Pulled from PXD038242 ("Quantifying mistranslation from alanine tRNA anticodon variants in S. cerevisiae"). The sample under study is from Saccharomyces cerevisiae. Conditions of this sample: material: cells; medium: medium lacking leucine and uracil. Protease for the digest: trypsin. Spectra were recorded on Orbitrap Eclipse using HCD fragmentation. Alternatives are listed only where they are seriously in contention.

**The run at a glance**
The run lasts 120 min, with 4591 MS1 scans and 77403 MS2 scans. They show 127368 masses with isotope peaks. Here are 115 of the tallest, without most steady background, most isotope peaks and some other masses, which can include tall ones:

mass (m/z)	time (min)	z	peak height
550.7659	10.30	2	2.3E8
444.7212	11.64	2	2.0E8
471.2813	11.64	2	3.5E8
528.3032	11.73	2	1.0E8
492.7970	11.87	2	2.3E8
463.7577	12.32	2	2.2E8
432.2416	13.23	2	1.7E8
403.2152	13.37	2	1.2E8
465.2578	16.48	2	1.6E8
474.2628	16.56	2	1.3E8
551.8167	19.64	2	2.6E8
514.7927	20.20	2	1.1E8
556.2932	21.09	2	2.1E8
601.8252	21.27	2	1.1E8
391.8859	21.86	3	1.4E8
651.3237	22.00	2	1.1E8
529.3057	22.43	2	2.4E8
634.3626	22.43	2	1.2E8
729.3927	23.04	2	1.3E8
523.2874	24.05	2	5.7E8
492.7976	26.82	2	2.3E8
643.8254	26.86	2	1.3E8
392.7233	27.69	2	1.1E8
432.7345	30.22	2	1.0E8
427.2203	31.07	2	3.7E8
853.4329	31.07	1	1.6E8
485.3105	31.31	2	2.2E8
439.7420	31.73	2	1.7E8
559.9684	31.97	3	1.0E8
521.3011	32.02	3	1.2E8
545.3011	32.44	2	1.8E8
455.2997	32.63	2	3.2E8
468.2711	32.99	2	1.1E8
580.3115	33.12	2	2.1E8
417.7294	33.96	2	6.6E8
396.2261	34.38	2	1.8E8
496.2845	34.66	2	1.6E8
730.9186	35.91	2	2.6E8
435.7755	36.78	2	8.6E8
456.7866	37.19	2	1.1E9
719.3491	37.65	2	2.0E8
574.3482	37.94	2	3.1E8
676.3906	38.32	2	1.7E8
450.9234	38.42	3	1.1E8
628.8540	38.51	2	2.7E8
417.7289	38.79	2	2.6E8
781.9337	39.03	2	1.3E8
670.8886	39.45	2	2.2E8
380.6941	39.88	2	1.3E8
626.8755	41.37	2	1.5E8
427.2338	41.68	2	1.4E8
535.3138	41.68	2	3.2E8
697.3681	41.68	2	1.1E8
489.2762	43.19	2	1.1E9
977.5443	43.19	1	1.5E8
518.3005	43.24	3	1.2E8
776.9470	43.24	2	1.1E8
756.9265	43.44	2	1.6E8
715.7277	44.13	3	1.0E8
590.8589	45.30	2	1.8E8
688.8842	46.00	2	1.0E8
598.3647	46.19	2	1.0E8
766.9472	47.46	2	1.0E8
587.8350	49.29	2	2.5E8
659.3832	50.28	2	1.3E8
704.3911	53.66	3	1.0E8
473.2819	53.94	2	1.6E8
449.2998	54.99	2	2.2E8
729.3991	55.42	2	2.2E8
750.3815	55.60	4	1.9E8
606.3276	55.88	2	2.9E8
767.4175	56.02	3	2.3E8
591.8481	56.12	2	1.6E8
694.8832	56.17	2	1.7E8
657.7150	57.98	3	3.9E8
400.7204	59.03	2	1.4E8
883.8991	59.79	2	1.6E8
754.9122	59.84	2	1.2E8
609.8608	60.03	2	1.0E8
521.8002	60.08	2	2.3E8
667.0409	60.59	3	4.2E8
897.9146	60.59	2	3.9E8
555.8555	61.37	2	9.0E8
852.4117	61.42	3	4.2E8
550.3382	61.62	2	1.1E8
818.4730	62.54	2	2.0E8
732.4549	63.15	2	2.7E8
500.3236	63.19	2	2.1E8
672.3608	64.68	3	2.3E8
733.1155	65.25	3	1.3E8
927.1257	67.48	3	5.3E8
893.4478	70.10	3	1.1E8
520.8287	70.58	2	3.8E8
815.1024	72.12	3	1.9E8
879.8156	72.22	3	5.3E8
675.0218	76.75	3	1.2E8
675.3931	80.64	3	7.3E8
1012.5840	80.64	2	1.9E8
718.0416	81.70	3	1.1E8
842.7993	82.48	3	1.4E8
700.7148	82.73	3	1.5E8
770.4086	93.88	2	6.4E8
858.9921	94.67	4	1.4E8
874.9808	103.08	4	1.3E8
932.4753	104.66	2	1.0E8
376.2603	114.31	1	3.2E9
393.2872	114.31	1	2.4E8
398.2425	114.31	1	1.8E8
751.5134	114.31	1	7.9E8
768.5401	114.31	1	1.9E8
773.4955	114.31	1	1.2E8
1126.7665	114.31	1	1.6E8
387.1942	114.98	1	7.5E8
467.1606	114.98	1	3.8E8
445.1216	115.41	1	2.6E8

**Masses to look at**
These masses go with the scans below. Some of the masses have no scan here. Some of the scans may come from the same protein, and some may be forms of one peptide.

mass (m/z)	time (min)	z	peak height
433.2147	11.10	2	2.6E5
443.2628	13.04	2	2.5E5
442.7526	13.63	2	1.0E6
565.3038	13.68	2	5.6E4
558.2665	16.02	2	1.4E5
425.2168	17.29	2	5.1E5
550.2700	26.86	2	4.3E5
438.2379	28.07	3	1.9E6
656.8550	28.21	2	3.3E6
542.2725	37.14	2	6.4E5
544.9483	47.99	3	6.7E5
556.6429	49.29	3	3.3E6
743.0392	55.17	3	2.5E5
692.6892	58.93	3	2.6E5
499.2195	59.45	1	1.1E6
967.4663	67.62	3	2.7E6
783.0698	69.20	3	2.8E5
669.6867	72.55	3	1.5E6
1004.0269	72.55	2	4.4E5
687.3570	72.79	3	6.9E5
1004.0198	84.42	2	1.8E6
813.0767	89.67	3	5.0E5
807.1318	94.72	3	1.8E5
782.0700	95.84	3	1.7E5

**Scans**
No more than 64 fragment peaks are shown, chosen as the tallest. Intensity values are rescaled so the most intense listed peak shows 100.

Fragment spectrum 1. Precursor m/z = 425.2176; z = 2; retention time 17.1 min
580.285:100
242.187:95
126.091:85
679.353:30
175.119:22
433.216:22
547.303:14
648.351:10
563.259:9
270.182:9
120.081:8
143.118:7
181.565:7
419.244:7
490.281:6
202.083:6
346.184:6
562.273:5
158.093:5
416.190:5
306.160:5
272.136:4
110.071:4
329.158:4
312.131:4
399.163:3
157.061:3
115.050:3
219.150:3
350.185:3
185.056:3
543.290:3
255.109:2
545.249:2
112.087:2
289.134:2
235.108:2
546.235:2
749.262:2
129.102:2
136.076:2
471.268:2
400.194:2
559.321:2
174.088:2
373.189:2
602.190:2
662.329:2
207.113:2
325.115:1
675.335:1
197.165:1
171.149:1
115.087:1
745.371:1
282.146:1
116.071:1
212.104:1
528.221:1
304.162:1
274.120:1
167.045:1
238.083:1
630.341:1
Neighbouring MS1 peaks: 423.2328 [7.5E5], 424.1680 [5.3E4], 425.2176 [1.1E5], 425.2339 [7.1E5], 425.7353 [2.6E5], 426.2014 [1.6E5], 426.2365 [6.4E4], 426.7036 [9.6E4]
ID: SNTGALMR 99%
Protein: DNA-directed RNA polymerase II subunit RPB1 (RPO21, P04050)
Matched peaks: {"y1": 175.119, "y2": 306.160, "y3": 419.244, "y4": 490.281, "y5": 547.303, "y6": 648.351, "b2": 202.083, "y1-NH3": 158.093, "y2-NH3": 289.134, "y6-H2O": 630.341, "y7-NH3": 745.371, "y7-NH3++": 373.189, "b2-NH3": 185.056, "a2": 174.088, "Imm-R-NH3": 112.087}

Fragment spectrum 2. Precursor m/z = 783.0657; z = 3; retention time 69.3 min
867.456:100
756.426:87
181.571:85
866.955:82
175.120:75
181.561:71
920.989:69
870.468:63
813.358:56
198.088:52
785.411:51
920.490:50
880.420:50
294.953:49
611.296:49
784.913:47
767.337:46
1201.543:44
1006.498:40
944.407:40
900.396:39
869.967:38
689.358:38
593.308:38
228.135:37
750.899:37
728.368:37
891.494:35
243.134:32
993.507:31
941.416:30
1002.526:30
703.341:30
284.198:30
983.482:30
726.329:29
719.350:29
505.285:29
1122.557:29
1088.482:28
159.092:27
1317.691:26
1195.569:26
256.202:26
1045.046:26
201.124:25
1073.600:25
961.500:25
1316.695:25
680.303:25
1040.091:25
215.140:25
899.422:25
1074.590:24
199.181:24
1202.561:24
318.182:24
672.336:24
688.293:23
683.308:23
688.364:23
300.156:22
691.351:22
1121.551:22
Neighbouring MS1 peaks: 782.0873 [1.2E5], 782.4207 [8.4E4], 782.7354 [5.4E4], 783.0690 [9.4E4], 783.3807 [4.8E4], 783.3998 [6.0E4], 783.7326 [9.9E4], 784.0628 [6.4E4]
ID: no reliable match

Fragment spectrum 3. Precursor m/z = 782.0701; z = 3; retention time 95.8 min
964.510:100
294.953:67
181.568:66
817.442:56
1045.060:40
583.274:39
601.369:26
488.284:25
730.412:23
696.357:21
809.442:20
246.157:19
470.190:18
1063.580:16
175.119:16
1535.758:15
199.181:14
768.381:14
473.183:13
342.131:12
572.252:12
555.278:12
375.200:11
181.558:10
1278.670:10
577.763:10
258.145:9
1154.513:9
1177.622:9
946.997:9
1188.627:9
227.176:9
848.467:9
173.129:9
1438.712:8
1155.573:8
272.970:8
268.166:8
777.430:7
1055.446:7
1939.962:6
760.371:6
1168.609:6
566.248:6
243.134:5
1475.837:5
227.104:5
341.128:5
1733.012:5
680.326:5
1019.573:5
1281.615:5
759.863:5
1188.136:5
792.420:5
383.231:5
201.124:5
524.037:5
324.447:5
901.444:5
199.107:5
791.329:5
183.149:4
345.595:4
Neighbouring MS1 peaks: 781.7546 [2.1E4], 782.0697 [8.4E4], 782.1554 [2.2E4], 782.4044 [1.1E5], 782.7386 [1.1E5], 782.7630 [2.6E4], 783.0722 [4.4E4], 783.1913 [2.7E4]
ID: LLPEDQLPC[Carbamidomethyl]TNVFSEILEAR 99%
Protein: Mitofusin FZO1 (FZO1, P38297)
Matched peaks: {"y1": 175.119, "y2": 246.157, "y3": 375.200, "y4": 488.284, "y5": 601.369, "y6": 730.412, "y7": 817.442, "y8": 964.510, "y9": 1063.580, "y10": 1177.622, "y11": 1278.670, "y12": 1438.712, "y13": 1535.758, "y13++": 768.381, "b2": 227.176, "b6": 696.357, "b7": 809.442, "b11": 1281.615, "y13-NH3++": 759.863, "b7-NH3": 792.420, "a2": 199.181, "internal PE-CO": 199.107, "internal PE": 227.104, "internal EI": 243.134, "internal PED": 342.131, "internal PEDQ": 470.190, "internal PC[Carbamidomethyl]TN": 473.183, "internal PC[Carbamidomethyl]TNV": 572.252, "internal PEDQL": 583.274, "internal PEDQLP": 680.326, "y13-NH3++ iso1": 760.371}

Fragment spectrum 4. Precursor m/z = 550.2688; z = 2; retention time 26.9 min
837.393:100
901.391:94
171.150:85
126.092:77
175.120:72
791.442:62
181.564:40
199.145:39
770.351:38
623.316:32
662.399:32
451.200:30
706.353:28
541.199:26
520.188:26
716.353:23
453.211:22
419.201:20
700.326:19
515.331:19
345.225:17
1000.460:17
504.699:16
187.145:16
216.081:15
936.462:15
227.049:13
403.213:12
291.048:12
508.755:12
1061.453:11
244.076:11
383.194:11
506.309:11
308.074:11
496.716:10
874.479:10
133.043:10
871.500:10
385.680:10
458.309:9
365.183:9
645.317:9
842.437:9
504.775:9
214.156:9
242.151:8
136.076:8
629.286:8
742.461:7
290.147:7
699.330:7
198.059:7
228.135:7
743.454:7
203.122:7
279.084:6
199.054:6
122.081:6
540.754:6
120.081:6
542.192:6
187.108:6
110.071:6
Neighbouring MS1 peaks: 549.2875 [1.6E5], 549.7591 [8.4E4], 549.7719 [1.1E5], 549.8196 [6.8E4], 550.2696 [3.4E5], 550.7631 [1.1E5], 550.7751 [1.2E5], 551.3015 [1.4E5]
ID: VVMM[Oxidation]K[Acetyl]YDR 99%
Protein: DNA-directed RNA polymerase II subunit RPB1 (RPO21, P04050)
Matched peaks: {"y1": 175.120, "y2": 290.147, "y3": 453.211, "y4": 623.316, "y5": 770.351, "y5++": 385.680, "y6": 901.391, "y6++": 451.200, "y7": 1000.460, "b2": 199.145, "y5-CH4SO": 706.353, "y6-CH4SO": 837.393, "y6-CH4SO++": 419.201, "y7-CH4SO": 936.462, "a2": 171.150, "Imm-K(ac)-NH3": 126.092, "Imm-Y": 136.076}

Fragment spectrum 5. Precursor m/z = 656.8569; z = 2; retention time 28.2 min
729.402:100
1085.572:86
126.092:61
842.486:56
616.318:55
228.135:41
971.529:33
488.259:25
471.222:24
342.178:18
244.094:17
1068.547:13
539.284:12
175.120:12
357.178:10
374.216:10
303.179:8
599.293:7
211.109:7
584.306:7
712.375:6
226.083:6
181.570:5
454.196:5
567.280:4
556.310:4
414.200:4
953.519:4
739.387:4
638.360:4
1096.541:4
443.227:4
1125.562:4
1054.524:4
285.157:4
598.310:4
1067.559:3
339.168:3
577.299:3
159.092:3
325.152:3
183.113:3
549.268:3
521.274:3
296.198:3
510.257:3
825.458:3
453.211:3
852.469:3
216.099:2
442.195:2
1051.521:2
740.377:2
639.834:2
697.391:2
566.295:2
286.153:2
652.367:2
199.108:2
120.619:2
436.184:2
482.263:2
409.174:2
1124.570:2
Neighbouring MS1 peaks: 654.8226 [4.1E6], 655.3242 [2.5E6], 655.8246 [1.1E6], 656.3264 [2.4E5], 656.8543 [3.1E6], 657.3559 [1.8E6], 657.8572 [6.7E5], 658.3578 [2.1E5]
ID: GK[Acetyl]NEIIQNAQR 99%
Protein: DNA-directed RNA polymerase II subunit RPB1 (RPO21, P04050)
Matched peaks: {"y1": 175.120, "y2": 303.179, "y3": 374.216, "y4": 488.259, "y5": 616.318, "y6": 729.402, "y7": 842.486, "y8": 971.529, "y9": 1085.572, "b2": 228.135, "b3": 342.178, "b4": 471.222, "b5": 584.306, "b6": 697.391, "y2-NH3": 286.153, "y5-NH3": 599.293, "y6-NH3": 712.375, "y8-H2O": 953.519, "y9-H2O": 1067.559, "y9-NH3": 1068.547, "b2-NH3": 211.109, "b3-NH3": 325.152, "b4-H2O": 453.211, "b4-NH3": 454.196, "b5-H2O": 566.295, "b5-NH3": 567.280, "a4": 443.227, "a5": 556.310, "internal NE-CO": 216.099, "internal NE-H2O": 226.083, "internal NE": 244.094, "internal K[Acetyl]N": 285.157, "internal NEI-H2O": 339.168, "internal NEI": 357.178, "internal K[Acetyl]NE": 414.200, "Imm-K(ac)-NH3": 126.092}

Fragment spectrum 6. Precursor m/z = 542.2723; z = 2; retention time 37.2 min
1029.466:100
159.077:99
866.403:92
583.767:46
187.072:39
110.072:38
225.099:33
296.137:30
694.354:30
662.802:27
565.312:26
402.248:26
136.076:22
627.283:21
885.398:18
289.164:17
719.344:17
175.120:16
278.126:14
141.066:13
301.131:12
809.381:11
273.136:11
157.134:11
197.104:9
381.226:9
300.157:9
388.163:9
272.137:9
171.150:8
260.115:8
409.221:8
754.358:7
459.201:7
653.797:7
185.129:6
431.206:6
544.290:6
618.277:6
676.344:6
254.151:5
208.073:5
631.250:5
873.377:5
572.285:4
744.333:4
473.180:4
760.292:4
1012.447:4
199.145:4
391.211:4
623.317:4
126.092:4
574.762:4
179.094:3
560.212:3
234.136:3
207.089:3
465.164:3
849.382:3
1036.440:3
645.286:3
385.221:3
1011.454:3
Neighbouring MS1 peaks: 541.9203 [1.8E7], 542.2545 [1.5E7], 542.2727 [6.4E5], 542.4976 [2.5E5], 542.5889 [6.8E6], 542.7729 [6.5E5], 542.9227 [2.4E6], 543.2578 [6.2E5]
Against scan 4, this peptide measures about 15.99 Da lighter. Recurring here: scan 4's b2, y1 and y4. Shifted by that mass: that scan's y5 to 754.358, y6 to 885.398.
ID: VVMMK[Acetyl]YDR 90%
Protein: DNA-directed RNA polymerase II subunit RPB1 (RPO21, P04050)
Matched peaks: {"y1": 175.120, "y4": 623.317, "y5": 754.358, "y6": 885.398, "b2": 199.145, "y2-H2O": 272.137, "a2": 171.150, "Imm-K(ac)-NH3": 126.092, "Imm-Y": 136.076}

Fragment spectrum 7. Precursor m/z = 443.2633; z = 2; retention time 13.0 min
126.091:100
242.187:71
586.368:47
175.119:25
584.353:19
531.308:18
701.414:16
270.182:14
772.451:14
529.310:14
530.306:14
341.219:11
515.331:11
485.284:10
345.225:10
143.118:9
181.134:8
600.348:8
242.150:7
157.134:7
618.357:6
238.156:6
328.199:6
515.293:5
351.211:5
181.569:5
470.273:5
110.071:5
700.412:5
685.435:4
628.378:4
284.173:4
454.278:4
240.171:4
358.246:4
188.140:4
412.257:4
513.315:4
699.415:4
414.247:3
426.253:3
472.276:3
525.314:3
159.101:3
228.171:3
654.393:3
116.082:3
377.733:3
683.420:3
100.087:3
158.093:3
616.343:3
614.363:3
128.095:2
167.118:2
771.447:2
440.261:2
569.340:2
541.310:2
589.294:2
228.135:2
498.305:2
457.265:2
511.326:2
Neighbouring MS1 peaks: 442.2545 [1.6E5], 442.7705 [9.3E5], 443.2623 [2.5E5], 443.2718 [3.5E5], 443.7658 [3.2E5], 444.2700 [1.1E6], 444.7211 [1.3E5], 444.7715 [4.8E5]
ID: K[Acetyl]VTSGVPR 50%; anything else 50%
Protein: DNA-directed RNA polymerase II subunit RPB1 (RPO21, P04050), if the peptide is right
Matched peaks: {"y1": 175.119, "y5": 515.293, "y6": 616.343, "b2": 270.182, "y1-NH3": 158.093, "a1": 143.118, "a2": 242.187, "Imm-K(ac)-NH3": 126.091}

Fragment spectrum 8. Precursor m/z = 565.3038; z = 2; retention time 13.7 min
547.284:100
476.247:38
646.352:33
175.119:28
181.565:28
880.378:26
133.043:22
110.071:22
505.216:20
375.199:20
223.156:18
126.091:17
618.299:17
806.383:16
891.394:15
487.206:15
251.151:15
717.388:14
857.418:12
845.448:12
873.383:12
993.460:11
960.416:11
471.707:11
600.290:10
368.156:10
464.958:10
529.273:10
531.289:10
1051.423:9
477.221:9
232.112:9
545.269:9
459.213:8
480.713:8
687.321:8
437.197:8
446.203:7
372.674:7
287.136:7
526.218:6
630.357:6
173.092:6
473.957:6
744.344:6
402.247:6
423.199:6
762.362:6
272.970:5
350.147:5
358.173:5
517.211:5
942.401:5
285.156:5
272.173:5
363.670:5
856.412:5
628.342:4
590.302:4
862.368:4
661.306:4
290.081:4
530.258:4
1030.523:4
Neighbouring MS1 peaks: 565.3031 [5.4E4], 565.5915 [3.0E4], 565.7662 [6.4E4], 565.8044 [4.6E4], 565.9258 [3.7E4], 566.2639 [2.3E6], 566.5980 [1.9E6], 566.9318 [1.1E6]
ID: VGQQSVEGK[Acetyl]R 90%
Protein: DNA-directed RNA polymerase II subunit RPB1 (RPO21, P04050)
Matched peaks: {"y1": 175.119, "y3": 402.247, "y4": 531.289, "y5": 630.357, "y6": 717.388, "y7": 845.448, "y9": 1030.523, "b3": 285.156, "Imm-K(ac)-NH3": 126.091}

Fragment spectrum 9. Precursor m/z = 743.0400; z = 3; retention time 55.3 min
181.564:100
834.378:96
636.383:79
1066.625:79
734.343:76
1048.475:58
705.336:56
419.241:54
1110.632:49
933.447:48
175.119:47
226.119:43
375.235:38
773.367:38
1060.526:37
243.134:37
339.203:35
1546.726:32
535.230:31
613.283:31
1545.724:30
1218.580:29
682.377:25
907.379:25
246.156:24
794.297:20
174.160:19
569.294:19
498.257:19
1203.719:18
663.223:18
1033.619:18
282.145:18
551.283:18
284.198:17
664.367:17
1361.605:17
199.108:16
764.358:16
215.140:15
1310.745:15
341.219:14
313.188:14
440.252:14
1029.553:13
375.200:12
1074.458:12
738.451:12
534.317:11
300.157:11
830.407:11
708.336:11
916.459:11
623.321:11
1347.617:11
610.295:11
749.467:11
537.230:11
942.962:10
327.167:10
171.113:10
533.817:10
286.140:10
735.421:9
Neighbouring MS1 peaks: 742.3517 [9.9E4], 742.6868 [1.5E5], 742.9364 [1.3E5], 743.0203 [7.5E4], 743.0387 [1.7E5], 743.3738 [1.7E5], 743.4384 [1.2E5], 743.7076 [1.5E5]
ID: IETPQLPTEK[Acetyl]DVEK[Acetyl]C[Carbamidomethyl]EAR 90%
Protein: Inner nuclear membrane protein SRC1 (SRC1, Q03707)
Matched peaks: {"y1": 175.119, "y2": 246.156, "y3": 375.200, "y4": 535.230, "y5": 705.336, "y6": 834.378, "y7": 933.447, "y8": 1048.475, "y9": 1218.580, "y10": 1347.617, "y12": 1545.724, "y12++": 773.367, "b2": 243.134, "b5": 569.294, "b6": 682.377, "y12-H2O++": 764.358, "b5-H2O": 551.283, "b6-H2O": 664.367, "a2": 215.140, "internal TPQ": 327.167, "internal PQL": 339.203, "internal TPQL": 440.252, "internal PTEK[Acetyl]": 498.257, "internal PTEK[Acetyl]D": 613.283, "y12 iso1": 1546.726}

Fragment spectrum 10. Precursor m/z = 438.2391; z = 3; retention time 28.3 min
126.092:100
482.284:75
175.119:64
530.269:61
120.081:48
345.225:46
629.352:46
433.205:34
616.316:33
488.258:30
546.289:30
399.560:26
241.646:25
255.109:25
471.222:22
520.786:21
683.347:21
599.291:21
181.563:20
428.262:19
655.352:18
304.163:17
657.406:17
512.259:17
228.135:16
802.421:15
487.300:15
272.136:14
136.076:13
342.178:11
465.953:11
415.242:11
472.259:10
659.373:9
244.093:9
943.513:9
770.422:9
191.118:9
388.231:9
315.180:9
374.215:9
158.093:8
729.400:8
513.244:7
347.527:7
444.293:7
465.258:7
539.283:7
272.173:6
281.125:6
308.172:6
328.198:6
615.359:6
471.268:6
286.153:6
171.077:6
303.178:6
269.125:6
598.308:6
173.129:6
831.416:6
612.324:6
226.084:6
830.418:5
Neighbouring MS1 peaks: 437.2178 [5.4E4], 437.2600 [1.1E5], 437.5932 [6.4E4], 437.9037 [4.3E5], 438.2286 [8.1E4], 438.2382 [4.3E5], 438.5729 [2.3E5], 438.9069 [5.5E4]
The same neutral mass as scan 5, at another charge and at about the same time. The peaks in common include that scan's b3, b4, y1, y2, y3, y4, y5 and y6.
ID: GK[Acetyl]NEIIQNAQR 95%
Protein: DNA-directed RNA polymerase II subunit RPB1 (RPO21, P04050)
Matched peaks: {"y1": 175.119, "y2": 303.178, "y3": 374.215, "y4": 488.258, "y5": 616.316, "y6": 729.400, "b2": 228.135, "b3": 342.178, "b4": 471.222, "y1-NH3": 158.093, "y2-NH3": 286.153, "y5-NH3": 599.291, "Imm-K(ac)-NH3": 126.092}

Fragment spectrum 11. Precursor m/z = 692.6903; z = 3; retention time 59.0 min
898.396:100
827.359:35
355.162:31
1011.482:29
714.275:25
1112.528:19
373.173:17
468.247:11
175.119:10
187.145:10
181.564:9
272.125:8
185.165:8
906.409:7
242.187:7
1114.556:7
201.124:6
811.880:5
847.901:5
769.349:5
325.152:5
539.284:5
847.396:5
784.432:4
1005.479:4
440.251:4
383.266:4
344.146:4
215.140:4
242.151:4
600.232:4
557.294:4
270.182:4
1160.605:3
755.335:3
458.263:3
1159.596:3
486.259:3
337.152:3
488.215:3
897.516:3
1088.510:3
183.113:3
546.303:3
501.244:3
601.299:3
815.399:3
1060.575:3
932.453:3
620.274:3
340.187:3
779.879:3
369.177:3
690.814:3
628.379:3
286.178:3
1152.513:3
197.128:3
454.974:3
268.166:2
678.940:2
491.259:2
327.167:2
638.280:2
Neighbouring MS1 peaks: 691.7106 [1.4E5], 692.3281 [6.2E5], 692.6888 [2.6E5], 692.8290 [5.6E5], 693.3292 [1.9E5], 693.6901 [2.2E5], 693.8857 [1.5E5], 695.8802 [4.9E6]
ID: LVK[Acetyl]ALEDIM[Oxidation]VHYDNTTR 90%
Protein: DNA-directed RNA polymerase II subunit RPB1 (RPO21, P04050)
Matched peaks: {"y1": 175.119, "y4": 491.259, "y6": 769.349, "y7": 906.409, "y8": 1005.479, "y9": 1152.513, "y11++": 690.814, "y12++": 755.335, "y13++": 811.880, "y14++": 847.396, "y15++": 932.453, "b3": 383.266, "y9-CH4SO": 1088.510, "y13-CH4SO++": 779.879, "y14-CH4SO++": 815.399, "a2": 185.165, "y14++ iso1": 847.901}

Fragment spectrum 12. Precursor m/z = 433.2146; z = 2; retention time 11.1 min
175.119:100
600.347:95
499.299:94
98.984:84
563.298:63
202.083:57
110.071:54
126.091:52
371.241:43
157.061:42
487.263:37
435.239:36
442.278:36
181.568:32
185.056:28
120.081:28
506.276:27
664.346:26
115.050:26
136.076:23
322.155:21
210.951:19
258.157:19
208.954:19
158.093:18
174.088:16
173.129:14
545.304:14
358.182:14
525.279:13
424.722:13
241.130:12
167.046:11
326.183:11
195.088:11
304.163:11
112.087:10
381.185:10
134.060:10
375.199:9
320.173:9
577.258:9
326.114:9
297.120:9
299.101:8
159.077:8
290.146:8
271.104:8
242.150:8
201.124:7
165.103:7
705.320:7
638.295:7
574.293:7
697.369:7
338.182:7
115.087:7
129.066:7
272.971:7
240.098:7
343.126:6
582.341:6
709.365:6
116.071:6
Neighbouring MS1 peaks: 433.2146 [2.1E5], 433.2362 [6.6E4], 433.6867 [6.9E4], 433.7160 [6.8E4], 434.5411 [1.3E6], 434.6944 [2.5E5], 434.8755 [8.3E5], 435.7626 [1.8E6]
Compared with scan 1, the neutral mass is about 15.99 Da heavier. Shared peaks include that scan's b2 and y1. Shifted by that mass: scan 1's y2 to 322.155, y3 to 435.239, y4 to 506.276, y5 to 563.298, y6 to 664.346.
ID: SNTGALM[Oxidation]R 99%
Protein: DNA-directed RNA polymerase II subunit RPB1 (RPO21, P04050)
Matched peaks: {"y1": 175.119, "y2": 322.155, "y3": 435.239, "y4": 506.276, "y5": 563.298, "y6": 664.346, "b2": 202.083, "y1-NH3": 158.093, "y2-CH4SO": 258.157, "y3-CH4SO": 371.241, "y4-CH4SO": 442.278, "y5-CH4SO": 499.299, "y6-CH4SO": 600.347, "y7-NH3++": 381.185, "b2-NH3": 185.056, "b4-NH3": 343.126, "a2": 174.088, "internal GAL": 242.150, "Imm-R-NH3": 112.087}

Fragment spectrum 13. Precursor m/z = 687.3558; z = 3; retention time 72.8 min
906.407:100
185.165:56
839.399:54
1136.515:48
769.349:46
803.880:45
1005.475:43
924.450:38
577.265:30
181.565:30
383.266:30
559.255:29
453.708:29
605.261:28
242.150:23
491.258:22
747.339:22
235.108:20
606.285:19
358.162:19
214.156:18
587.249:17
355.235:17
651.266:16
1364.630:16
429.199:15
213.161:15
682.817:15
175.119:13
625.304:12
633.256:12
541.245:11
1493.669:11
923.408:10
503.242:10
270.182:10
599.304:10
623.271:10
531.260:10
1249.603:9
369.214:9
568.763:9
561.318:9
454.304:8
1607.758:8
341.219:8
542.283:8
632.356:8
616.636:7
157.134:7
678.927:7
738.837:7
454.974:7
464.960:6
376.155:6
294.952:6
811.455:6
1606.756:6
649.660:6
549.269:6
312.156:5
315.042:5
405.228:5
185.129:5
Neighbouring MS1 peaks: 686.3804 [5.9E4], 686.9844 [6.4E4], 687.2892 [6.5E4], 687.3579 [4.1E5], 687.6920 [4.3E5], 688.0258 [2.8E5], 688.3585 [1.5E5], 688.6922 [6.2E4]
Against scan 11, this peptide measures about 16.00 Da lighter. The peaks in common include scan 11's b3, y1, y4, y6, y7 and y8. Shifted by that mass, divided by the ion's charge: that scan's y9 to 1136.515, y11++ to 682.817, y12++ to 747.339, y13++ to 803.880, y14++ to 839.399.
ID: LVK[Acetyl]ALEDIMVHYDNTTR 99%
Protein: DNA-directed RNA polymerase II subunit RPB1 (RPO21, P04050)
Matched peaks: {"y1": 175.119, "y4": 491.258, "y5": 606.285, "y6": 769.349, "y7": 906.407, "y7++": 453.708, "y8": 1005.475, "y8++": 503.242, "y9": 1136.515, "y9++": 568.763, "y10": 1249.603, "y10++": 625.304, "y11": 1364.630, "y11++": 682.817, "y12": 1493.669, "y12++": 747.339, "y13": 1606.756, "y13++": 803.880, "y14++": 839.399, "y15++": 924.450, "y15+++": 616.636, "y16+++": 649.660, "b2": 213.161, "b3": 383.266, "b4": 454.304, "b7": 811.455, "a2": 185.165, "internal AL-CO": 157.134, "internal AL": 185.129, "internal K[Acetyl]A-CO": 214.156, "internal K[Acetyl]A": 242.150, "internal VK[Acetyl]": 270.182, "internal VK[Acetyl]A": 341.219, "internal K[Acetyl]AL": 355.235, "internal LED": 358.162, "internal ALED": 429.199, "y13 iso1": 1607.758}

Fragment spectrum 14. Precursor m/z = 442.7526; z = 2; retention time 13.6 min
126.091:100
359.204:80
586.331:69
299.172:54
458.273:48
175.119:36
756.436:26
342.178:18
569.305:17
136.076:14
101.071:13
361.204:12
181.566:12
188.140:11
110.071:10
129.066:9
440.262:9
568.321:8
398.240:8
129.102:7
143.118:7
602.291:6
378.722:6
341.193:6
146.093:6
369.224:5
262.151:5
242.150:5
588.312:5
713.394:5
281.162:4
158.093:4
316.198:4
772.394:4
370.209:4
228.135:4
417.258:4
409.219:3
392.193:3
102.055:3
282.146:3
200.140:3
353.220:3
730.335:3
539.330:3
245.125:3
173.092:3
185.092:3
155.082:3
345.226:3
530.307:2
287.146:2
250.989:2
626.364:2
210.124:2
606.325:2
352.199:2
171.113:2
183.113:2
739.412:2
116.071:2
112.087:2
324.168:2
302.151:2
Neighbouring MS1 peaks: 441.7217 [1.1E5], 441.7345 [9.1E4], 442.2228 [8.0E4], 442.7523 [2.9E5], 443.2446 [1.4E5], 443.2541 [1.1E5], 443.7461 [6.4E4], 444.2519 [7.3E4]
ID: GAK[Acetyl]QVPSR 99%
Protein: CUE domain-containing protein CUE4 (CUE4, Q04201)
Matched peaks: {"y1": 175.119, "y2": 262.151, "y3": 359.204, "y4": 458.273, "y5": 586.331, "y6": 756.436, "y6++": 378.722, "b2": 129.066, "b3": 299.172, "y1-NH3": 158.093, "y2-NH3": 245.125, "y3-H2O": 341.193, "y3-NH3": 342.178, "y4-H2O": 440.262, "y5-H2O": 568.321, "y5-NH3": 569.305, "y6-NH3": 739.412, "y6-NH3++": 370.209, "b3-H2O": 281.162, "b3-NH3": 282.146, "b4-H2O": 409.219, "b6-NH3": 606.325, "a2": 101.071, "internal PS": 185.092, "internal QV-CO": 200.140, "internal QV": 228.135, "internal AK[Acetyl]": 242.150, "internal K[Acetyl]QV": 398.240, "Imm-R-NH3": 112.087, "Imm-K(ac)-NH3": 126.091, "Imm-K(ac)": 143.118}
Looks chimeric with: ATSSVAPPR, 2+, precursor 443.24. Ions: b2 173.092, y3 369.224, y5 539.330, y6 626.364, y7 713.394

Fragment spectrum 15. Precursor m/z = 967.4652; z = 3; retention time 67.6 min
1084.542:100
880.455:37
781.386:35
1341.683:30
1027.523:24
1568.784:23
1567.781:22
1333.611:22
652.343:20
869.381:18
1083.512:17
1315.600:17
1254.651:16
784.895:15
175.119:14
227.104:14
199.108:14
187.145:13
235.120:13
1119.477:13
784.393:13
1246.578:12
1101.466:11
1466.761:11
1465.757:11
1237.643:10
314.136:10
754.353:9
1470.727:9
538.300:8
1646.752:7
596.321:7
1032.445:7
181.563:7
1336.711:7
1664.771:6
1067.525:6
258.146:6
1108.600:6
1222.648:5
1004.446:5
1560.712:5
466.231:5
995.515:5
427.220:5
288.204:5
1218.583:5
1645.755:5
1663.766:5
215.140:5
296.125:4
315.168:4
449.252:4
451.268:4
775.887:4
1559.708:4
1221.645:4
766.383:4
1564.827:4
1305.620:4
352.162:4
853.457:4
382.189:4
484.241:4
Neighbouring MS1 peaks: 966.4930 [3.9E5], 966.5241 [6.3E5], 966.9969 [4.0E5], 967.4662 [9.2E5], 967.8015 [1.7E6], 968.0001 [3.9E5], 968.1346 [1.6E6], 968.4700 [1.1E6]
ID: TLPHFSK[Acetyl]DDYSPESK[Acetyl]GFVENSYLR 90%
Protein: DNA-directed RNA polymerase II subunit RPB1 (RPO21, P04050)
Matched peaks: {"y1": 175.119, "y2": 288.204, "y3": 451.268, "y4": 538.300, "y5": 652.343, "y6": 781.386, "y7": 880.455, "y8": 1027.523, "y9": 1084.542, "y10": 1254.651, "y11": 1341.683, "y12": 1470.727, "y13": 1567.781, "y13++": 784.393, "b2": 215.140, "b4": 449.252, "b5": 596.321, "b7": 853.457, "b9": 1083.512, "b10": 1246.578, "b11": 1333.611, "b13": 1559.708, "b14": 1646.752, "y6-H2O++": 382.189, "y9-NH3": 1067.525, "y13-NH3++": 775.887, "b11-H2O": 1315.600, "a2": 187.145, "a10": 1218.583, "a11": 1305.620, "internal PE-CO": 199.108, "internal PE": 227.104, "internal PH": 235.120, "internal SK[Acetyl]": 258.146, "internal SPE-H2O": 296.125, "internal SPE": 314.136, "internal SK[Acetyl]G": 315.168, "internal PESK[Acetyl]": 484.241, "internal PHFSK[Acetyl]D": 754.353, "y13++ iso1": 784.895, "b13 iso1": 1560.712, "y13 iso1": 1568.784}

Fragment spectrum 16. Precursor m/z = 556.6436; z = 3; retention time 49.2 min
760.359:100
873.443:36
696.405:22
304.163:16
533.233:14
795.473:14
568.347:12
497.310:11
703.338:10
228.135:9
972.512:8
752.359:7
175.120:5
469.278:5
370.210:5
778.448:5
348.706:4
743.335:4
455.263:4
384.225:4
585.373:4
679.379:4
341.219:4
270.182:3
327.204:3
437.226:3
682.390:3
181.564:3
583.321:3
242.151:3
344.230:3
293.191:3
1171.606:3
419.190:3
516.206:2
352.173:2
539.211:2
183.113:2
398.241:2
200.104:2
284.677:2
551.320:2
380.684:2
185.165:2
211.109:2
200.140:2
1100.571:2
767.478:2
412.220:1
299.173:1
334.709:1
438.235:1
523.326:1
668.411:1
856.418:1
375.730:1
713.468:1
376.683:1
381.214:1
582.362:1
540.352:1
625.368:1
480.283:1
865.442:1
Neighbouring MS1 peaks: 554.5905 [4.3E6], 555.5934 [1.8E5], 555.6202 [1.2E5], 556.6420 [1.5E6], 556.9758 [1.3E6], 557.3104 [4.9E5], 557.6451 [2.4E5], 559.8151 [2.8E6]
ID: unassigned

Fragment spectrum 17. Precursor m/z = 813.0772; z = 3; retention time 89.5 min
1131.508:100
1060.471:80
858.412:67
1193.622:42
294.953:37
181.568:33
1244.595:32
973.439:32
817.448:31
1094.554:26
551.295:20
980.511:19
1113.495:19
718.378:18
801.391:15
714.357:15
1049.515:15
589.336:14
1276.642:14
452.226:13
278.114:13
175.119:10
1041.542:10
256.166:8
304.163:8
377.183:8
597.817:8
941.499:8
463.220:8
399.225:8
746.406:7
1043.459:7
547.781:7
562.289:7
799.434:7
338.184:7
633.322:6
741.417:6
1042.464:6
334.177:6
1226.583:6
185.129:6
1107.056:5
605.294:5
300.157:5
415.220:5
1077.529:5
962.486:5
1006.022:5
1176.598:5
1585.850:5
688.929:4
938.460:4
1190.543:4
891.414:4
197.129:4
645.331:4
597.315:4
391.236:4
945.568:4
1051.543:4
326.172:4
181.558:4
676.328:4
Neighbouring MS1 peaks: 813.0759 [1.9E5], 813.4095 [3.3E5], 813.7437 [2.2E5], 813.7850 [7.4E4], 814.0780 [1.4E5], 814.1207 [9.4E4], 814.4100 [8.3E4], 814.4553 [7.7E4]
ID: AALYK[Acetyl]EVYNVIASDGSYVNYR 99%
Protein: DNA-directed RNA polymerase II subunit RPB1 (RPO21, P04050)
Matched peaks: {"y1": 175.119, "y2": 338.184, "y3": 452.226, "y4": 551.295, "y5": 714.357, "y6": 801.391, "y7": 858.412, "y8": 973.439, "y9": 1060.471, "y10": 1131.508, "y11": 1244.595, "b3": 256.166, "b5": 589.336, "b6": 718.378, "b7": 817.448, "b8": 980.511, "b9": 1094.554, "b9++": 547.781, "b10": 1193.622, "b10++": 597.315, "y9-H2O": 1042.464, "y10-H2O": 1113.495, "y11-H2O": 1226.583, "b7-H2O": 799.434, "b9-NH3": 1077.529, "b10-NH3": 1176.598, "internal AL": 185.129, "internal YN": 278.114, "internal K[Acetyl]E": 300.157, "internal YK[Acetyl]": 334.177, "internal VYN": 377.183, "internal K[Acetyl]EV": 399.225, "internal YK[Acetyl]E": 463.220, "internal YK[Acetyl]EV": 562.289, "y9-H2O iso1": 1043.459}

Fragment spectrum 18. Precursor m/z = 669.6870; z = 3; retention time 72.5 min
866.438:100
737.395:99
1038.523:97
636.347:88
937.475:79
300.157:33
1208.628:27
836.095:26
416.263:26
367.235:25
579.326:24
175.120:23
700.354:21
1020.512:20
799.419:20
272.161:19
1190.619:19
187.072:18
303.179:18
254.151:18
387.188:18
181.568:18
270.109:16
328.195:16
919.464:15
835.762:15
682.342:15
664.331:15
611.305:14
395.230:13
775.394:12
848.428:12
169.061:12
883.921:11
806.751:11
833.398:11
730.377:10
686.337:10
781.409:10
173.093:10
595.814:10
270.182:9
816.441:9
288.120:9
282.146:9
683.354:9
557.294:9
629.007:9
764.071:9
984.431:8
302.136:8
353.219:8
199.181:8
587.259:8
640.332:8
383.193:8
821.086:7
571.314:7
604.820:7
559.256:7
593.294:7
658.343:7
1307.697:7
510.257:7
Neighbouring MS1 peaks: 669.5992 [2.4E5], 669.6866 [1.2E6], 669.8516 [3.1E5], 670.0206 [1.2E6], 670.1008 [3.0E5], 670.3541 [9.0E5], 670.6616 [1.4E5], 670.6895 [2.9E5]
ID: EGLIDTAVK[Acetyl]TAETGYIQR 99%
Protein: DNA-directed RNA polymerase II subunit RPB1 (RPO21, P04050)
Matched peaks: {"y1": 175.120, "y2": 303.179, "y3": 416.263, "y4": 579.326, "y5": 636.347, "y6": 737.395, "y7": 866.438, "y8": 937.475, "y9": 1038.523, "y10": 1208.628, "y10++": 604.820, "y11": 1307.697, "b2": 187.072, "b3": 300.157, "b7": 700.354, "b8": 799.419, "b11++": 571.314, "y7-H2O": 848.428, "y8-H2O": 919.464, "y9-H2O": 1020.512, "y10-H2O": 1190.619, "y10-H2O++": 595.814, "b2-H2O": 169.061, "b3-H2O": 282.146, "b4-H2O": 395.230, "b5-H2O": 510.257, "b6-H2O": 611.305, "b7-H2O": 682.342, "b8-H2O": 781.409, "a3": 272.161, "internal TA": 173.093, "internal DTA-H2O": 270.109, "internal VK[Acetyl]": 270.182, "internal DTA": 288.120, "internal TAE": 302.136, "internal DTAV": 387.188}

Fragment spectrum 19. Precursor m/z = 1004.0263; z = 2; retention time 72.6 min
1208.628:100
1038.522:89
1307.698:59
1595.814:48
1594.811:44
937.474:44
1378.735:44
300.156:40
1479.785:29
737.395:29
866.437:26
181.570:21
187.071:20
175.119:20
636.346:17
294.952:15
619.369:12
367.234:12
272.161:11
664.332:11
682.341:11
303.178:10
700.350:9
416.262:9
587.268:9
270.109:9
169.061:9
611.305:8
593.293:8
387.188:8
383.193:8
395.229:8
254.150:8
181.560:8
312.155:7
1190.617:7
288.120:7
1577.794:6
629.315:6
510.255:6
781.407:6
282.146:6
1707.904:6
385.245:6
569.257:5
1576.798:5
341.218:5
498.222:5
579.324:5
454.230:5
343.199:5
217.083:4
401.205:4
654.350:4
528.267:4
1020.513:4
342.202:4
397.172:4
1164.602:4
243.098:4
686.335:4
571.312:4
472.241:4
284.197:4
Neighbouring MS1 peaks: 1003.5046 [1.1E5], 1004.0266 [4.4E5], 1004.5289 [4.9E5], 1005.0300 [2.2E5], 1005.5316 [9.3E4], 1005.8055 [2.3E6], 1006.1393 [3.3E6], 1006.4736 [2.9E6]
Same neutral mass as scan 18, at another charge and at about the same time. The peaks in common include that scan's y4, y5, y6, y7, y8, y9, y10 and y11.
ID: EGLIDTAVK[Acetyl]TAETGYIQR 99%
Protein: DNA-directed RNA polymerase II subunit RPB1 (RPO21, P04050)
Matched peaks: {"y1": 175.119, "y2": 303.178, "y3": 416.262, "y4": 579.324, "y5": 636.346, "y6": 737.395, "y7": 866.437, "y8": 937.474, "y9": 1038.522, "y10": 1208.628, "y11": 1307.698, "y11++": 654.350, "y12": 1378.735, "y13": 1479.785, "y14": 1594.811, "y15": 1707.904, "b2": 187.071, "b3": 300.156, "b5": 528.267, "b6": 629.315, "b7": 700.350, "b11++": 571.312, "y9-H2O": 1020.513, "y10-H2O": 1190.617, "y14-H2O": 1576.798, "y14-NH3": 1577.794, "b2-H2O": 169.061, "b3-H2O": 282.146, "b4-H2O": 395.229, "b5-H2O": 510.255, "b6-H2O": 611.305, "b7-H2O": 682.341, "b8-H2O": 781.407, "a3": 272.161, "internal DT": 217.083, "internal DTA-H2O": 270.109, "internal GLI": 284.197, "internal DTA": 288.120, "internal AVK[Acetyl]": 341.218, "internal LID": 342.202, "internal K[Acetyl]TA": 343.199, "internal DTAV": 387.188, "internal IDTA": 401.205, "internal K[Acetyl]TAE": 472.241, "y14 iso1": 1595.814}

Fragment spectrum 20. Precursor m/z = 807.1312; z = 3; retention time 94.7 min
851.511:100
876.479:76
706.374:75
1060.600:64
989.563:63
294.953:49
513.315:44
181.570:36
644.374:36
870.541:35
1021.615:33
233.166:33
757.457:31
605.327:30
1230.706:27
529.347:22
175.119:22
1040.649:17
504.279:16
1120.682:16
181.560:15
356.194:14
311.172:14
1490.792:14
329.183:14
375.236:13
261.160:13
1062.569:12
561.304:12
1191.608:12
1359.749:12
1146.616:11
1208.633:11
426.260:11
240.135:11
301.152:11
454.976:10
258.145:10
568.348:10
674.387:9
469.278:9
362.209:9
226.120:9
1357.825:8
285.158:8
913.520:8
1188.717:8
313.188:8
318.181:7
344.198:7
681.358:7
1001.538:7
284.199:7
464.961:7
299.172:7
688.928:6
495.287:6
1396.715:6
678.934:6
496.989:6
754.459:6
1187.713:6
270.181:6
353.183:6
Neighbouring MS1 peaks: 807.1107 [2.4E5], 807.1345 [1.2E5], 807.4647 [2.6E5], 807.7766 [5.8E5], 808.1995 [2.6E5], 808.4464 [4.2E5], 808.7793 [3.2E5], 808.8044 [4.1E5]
ID: K[Acetyl]NALVGLFDEK[Acetyl]VK[Acetyl]PQIPQLR 90%
Protein: Inner nuclear membrane protein SRC1 (SRC1, Q03707)
Matched peaks: {"y1": 175.119, "y4": 513.315, "y6": 754.459, "y7": 851.511, "y7++": 426.260, "y8": 1021.615, "y9": 1120.682, "b2": 285.158, "b3": 356.194, "b4": 469.278, "b5": 568.348, "b6++": 313.188, "internal LVG": 270.181, "internal ALV": 284.199, "internal NAL": 299.172, "internal GLF": 318.181}

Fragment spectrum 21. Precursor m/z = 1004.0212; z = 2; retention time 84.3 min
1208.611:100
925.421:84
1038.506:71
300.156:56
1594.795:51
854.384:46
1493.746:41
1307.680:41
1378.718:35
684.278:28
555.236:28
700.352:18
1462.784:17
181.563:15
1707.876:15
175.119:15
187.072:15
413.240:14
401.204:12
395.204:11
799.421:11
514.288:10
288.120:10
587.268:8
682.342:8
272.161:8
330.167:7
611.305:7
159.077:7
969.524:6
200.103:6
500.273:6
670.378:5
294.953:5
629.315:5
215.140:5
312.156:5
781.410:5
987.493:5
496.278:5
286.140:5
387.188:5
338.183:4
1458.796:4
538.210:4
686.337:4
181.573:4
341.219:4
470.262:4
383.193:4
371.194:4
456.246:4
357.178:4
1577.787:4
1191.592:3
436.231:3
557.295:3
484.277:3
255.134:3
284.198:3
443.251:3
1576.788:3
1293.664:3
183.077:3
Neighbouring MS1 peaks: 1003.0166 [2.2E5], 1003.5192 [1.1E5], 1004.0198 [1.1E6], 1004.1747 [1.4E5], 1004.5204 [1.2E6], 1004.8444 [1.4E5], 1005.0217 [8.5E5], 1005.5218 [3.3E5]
ID: EGLITDAVK[Acetyl]TAETGYIQR 60%; EGLIDTAVK[Acetyl]TAETGYIQR 15%; anything else 25%
Two adjacent residues could be the other way round.
Matched peaks for the first candidate: {"y1": 175.119, "y10": 1208.611, "y11": 1307.680, "y12": 1378.718, "y13": 1493.746, "y14": 1594.795, "y15": 1707.876, "b2": 187.072, "b3": 300.156, "b4": 413.240, "b5": 514.288, "b6": 629.315, "b7": 700.352, "b8": 799.421, "b9": 969.524, "y10-NH3": 1191.592, "y14-H2O": 1576.788, "y14-NH3": 1577.787, "b5-H2O": 496.278, "b6-H2O": 611.305, "b7-H2O": 682.342, "b8-H2O": 781.410, "a2": 159.077, "a3": 272.161, "internal IT": 215.140, "internal GLI": 284.198, "internal DAV": 286.140, "internal TDA": 288.120, "internal ITD-H2O": 312.156, "internal ITD": 330.167, "internal AVK[Acetyl]": 341.219, "internal TDAV": 387.188, "internal ITDA": 401.204, "internal LITD": 443.251, "internal DAVK[Acetyl]": 456.246}

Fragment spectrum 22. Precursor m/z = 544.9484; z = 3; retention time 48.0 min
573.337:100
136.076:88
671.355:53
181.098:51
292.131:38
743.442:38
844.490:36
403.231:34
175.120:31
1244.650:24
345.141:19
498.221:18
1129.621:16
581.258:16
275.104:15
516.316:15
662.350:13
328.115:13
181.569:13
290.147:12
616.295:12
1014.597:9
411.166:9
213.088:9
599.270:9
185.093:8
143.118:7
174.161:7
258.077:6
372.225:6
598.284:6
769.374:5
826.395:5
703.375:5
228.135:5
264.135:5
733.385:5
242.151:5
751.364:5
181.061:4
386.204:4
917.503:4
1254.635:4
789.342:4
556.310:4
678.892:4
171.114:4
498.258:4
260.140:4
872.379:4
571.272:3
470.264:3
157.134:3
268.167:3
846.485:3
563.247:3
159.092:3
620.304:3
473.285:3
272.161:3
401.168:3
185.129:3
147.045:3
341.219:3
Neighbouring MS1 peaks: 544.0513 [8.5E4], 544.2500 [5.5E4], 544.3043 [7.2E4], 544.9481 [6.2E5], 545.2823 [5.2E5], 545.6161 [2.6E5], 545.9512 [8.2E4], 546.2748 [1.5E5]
ID: YQPDDK[Acetyl]TK[Acetyl]GILDR 90%
Protein: ER-derived vesicles protein ERV41 (ERV41, Q04651)
Matched peaks: {"y1": 175.120, "y2": 290.147, "y3": 403.231, "y4": 516.316, "y5": 573.337, "y6": 743.442, "y6++": 372.225, "y7": 844.490, "y8": 1014.597, "y9": 1129.621, "y10": 1244.650, "y11++": 671.355, "b2": 292.131, "b6": 789.342, "y3-NH3": 386.204, "y5-NH3": 556.310, "y11-H2O++": 662.350, "b2-NH3": 275.104, "b7-H2O": 872.379, "a2": 264.135, "internal GI": 171.114, "internal PD-CO": 185.093, "internal PD": 213.088, "internal K[Acetyl]G": 228.135, "internal K[Acetyl]T": 272.161, "internal PDD": 328.115, "internal K[Acetyl]GI": 341.219, "internal DDK[Acetyl]": 401.168, "internal PDDK[Acetyl]": 498.221, "internal PDDK[Acetyl]T": 599.270, "internal PDDK[Acetyl]TK[Acetyl]": 769.374, "Imm-Y": 136.076, "Imm-K(ac)": 143.118}

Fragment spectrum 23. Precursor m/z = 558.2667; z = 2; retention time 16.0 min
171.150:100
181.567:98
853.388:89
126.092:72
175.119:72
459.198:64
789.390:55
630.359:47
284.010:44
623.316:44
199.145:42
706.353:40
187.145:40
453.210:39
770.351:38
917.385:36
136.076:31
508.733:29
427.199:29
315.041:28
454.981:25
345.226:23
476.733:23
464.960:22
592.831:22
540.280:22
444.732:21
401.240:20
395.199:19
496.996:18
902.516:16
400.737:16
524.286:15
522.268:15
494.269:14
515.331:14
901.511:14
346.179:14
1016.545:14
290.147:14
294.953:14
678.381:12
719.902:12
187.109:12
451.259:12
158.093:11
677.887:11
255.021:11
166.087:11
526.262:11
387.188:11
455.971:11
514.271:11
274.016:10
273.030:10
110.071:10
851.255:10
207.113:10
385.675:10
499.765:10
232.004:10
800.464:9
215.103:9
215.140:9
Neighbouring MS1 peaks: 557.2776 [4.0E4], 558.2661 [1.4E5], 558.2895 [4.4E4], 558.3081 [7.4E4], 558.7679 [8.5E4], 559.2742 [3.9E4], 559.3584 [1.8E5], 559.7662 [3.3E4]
Relative to scan 4, this peptide measures about 16.00 Da heavier. Shared peaks include that scan's b2, y1, y2, y3, y4, y5 and y5++. Moved by the same mass, divided by the ion's charge: scan 4's y6 to 917.385, y6++ to 459.198.
ID: VVM[Oxidation]M[Oxidation]K[Acetyl]YDR 99%
Protein: DNA-directed RNA polymerase II subunit RPB1 (RPO21, P04050)
Matched peaks: {"y1": 175.119, "y2": 290.147, "y3": 453.210, "y4": 623.316, "y5": 770.351, "y5++": 385.675, "y6": 917.385, "y6++": 459.198, "y7++": 508.733, "b2": 199.145, "b3": 346.179, "y1-NH3": 158.093, "y5-CH4SO": 706.353, "y6-CH4SO": 853.388, "y6-CH4SO++": 427.199, "y7-CH4SO++": 476.733, "a2": 171.150, "prec-CH4SO++": 526.262, "Imm-K(ac)-NH3": 126.092, "Imm-Y": 136.076}

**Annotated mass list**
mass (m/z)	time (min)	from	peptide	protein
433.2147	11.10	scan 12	SNTGALM[Oxidation]R	RPO21
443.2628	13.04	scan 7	K[Acetyl]VTSGVPR (only a guess)	RPO21, if the peptide is right
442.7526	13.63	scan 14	GAK[Acetyl]QVPSR	CUE4
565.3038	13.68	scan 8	VGQQSVEGK[Acetyl]R	RPO21
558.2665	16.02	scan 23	VVM[Oxidation]M[Oxidation]K[Acetyl]YDR	RPO21
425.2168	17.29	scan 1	SNTGALMR	RPO21
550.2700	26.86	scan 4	VVMM[Oxidation]K[Acetyl]YDR	RPO21
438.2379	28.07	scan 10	GK[Acetyl]NEIIQNAQR	RPO21
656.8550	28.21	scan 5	GK[Acetyl]NEIIQNAQR	RPO21
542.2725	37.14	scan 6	VVMMK[Acetyl]YDR	RPO21
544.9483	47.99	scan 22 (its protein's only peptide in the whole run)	YQPDDK[Acetyl]TK[Acetyl]GILDR	ERV41 (rests on one peptide)
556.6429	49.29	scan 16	unknown	-
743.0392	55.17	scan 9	IETPQLPTEK[Acetyl]DVEK[Acetyl]C[Carbamidomethyl]EAR	SRC1
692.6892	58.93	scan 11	LVK[Acetyl]ALEDIM[Oxidation]VHYDNTTR	RPO21
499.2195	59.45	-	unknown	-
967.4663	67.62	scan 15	TLPHFSK[Acetyl]DDYSPESK[Acetyl]GFVENSYLR	RPO21
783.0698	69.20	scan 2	unknown	-
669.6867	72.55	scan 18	EGLIDTAVK[Acetyl]TAETGYIQR	RPO21
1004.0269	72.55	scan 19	EGLIDTAVK[Acetyl]TAETGYIQR	RPO21
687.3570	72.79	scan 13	LVK[Acetyl]ALEDIMVHYDNTTR	RPO21
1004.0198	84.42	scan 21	EGLITDAVK[Acetyl]TAETGYIQR (uncertain)	-
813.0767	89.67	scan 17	AALYK[Acetyl]EVYNVIASDGSYVNYR	RPO21
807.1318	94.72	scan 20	K[Acetyl]NALVGLFDEK[Acetyl]VK[Acetyl]PQIPQLR	SRC1
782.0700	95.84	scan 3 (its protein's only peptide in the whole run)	LLPEDQLPC[Carbamidomethyl]TNVFSEILEAR	FZO1 (rests on one peptide)

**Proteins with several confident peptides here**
- Scans 1, 4, 5, 6, 8, 10, 11, 12, 13, 15, 17, 18, 19 and 23: 8 peptides of DNA-directed RNA polymerase II subunit RPB1 (RPO21, P04050). These scans cover residues 765-774, 783-806, 822-839, 841-857, 1002-1012, 1282-1289, 1346-1366 and 1392-1399 of its 1733 residues. Scan 7 may belong here too.
- Scans 9 and 20: 2 peptides of Inner nuclear membrane protein SRC1 (SRC1, Q03707). These scans cover residues 39-58 and 392-409 of its 834 residues.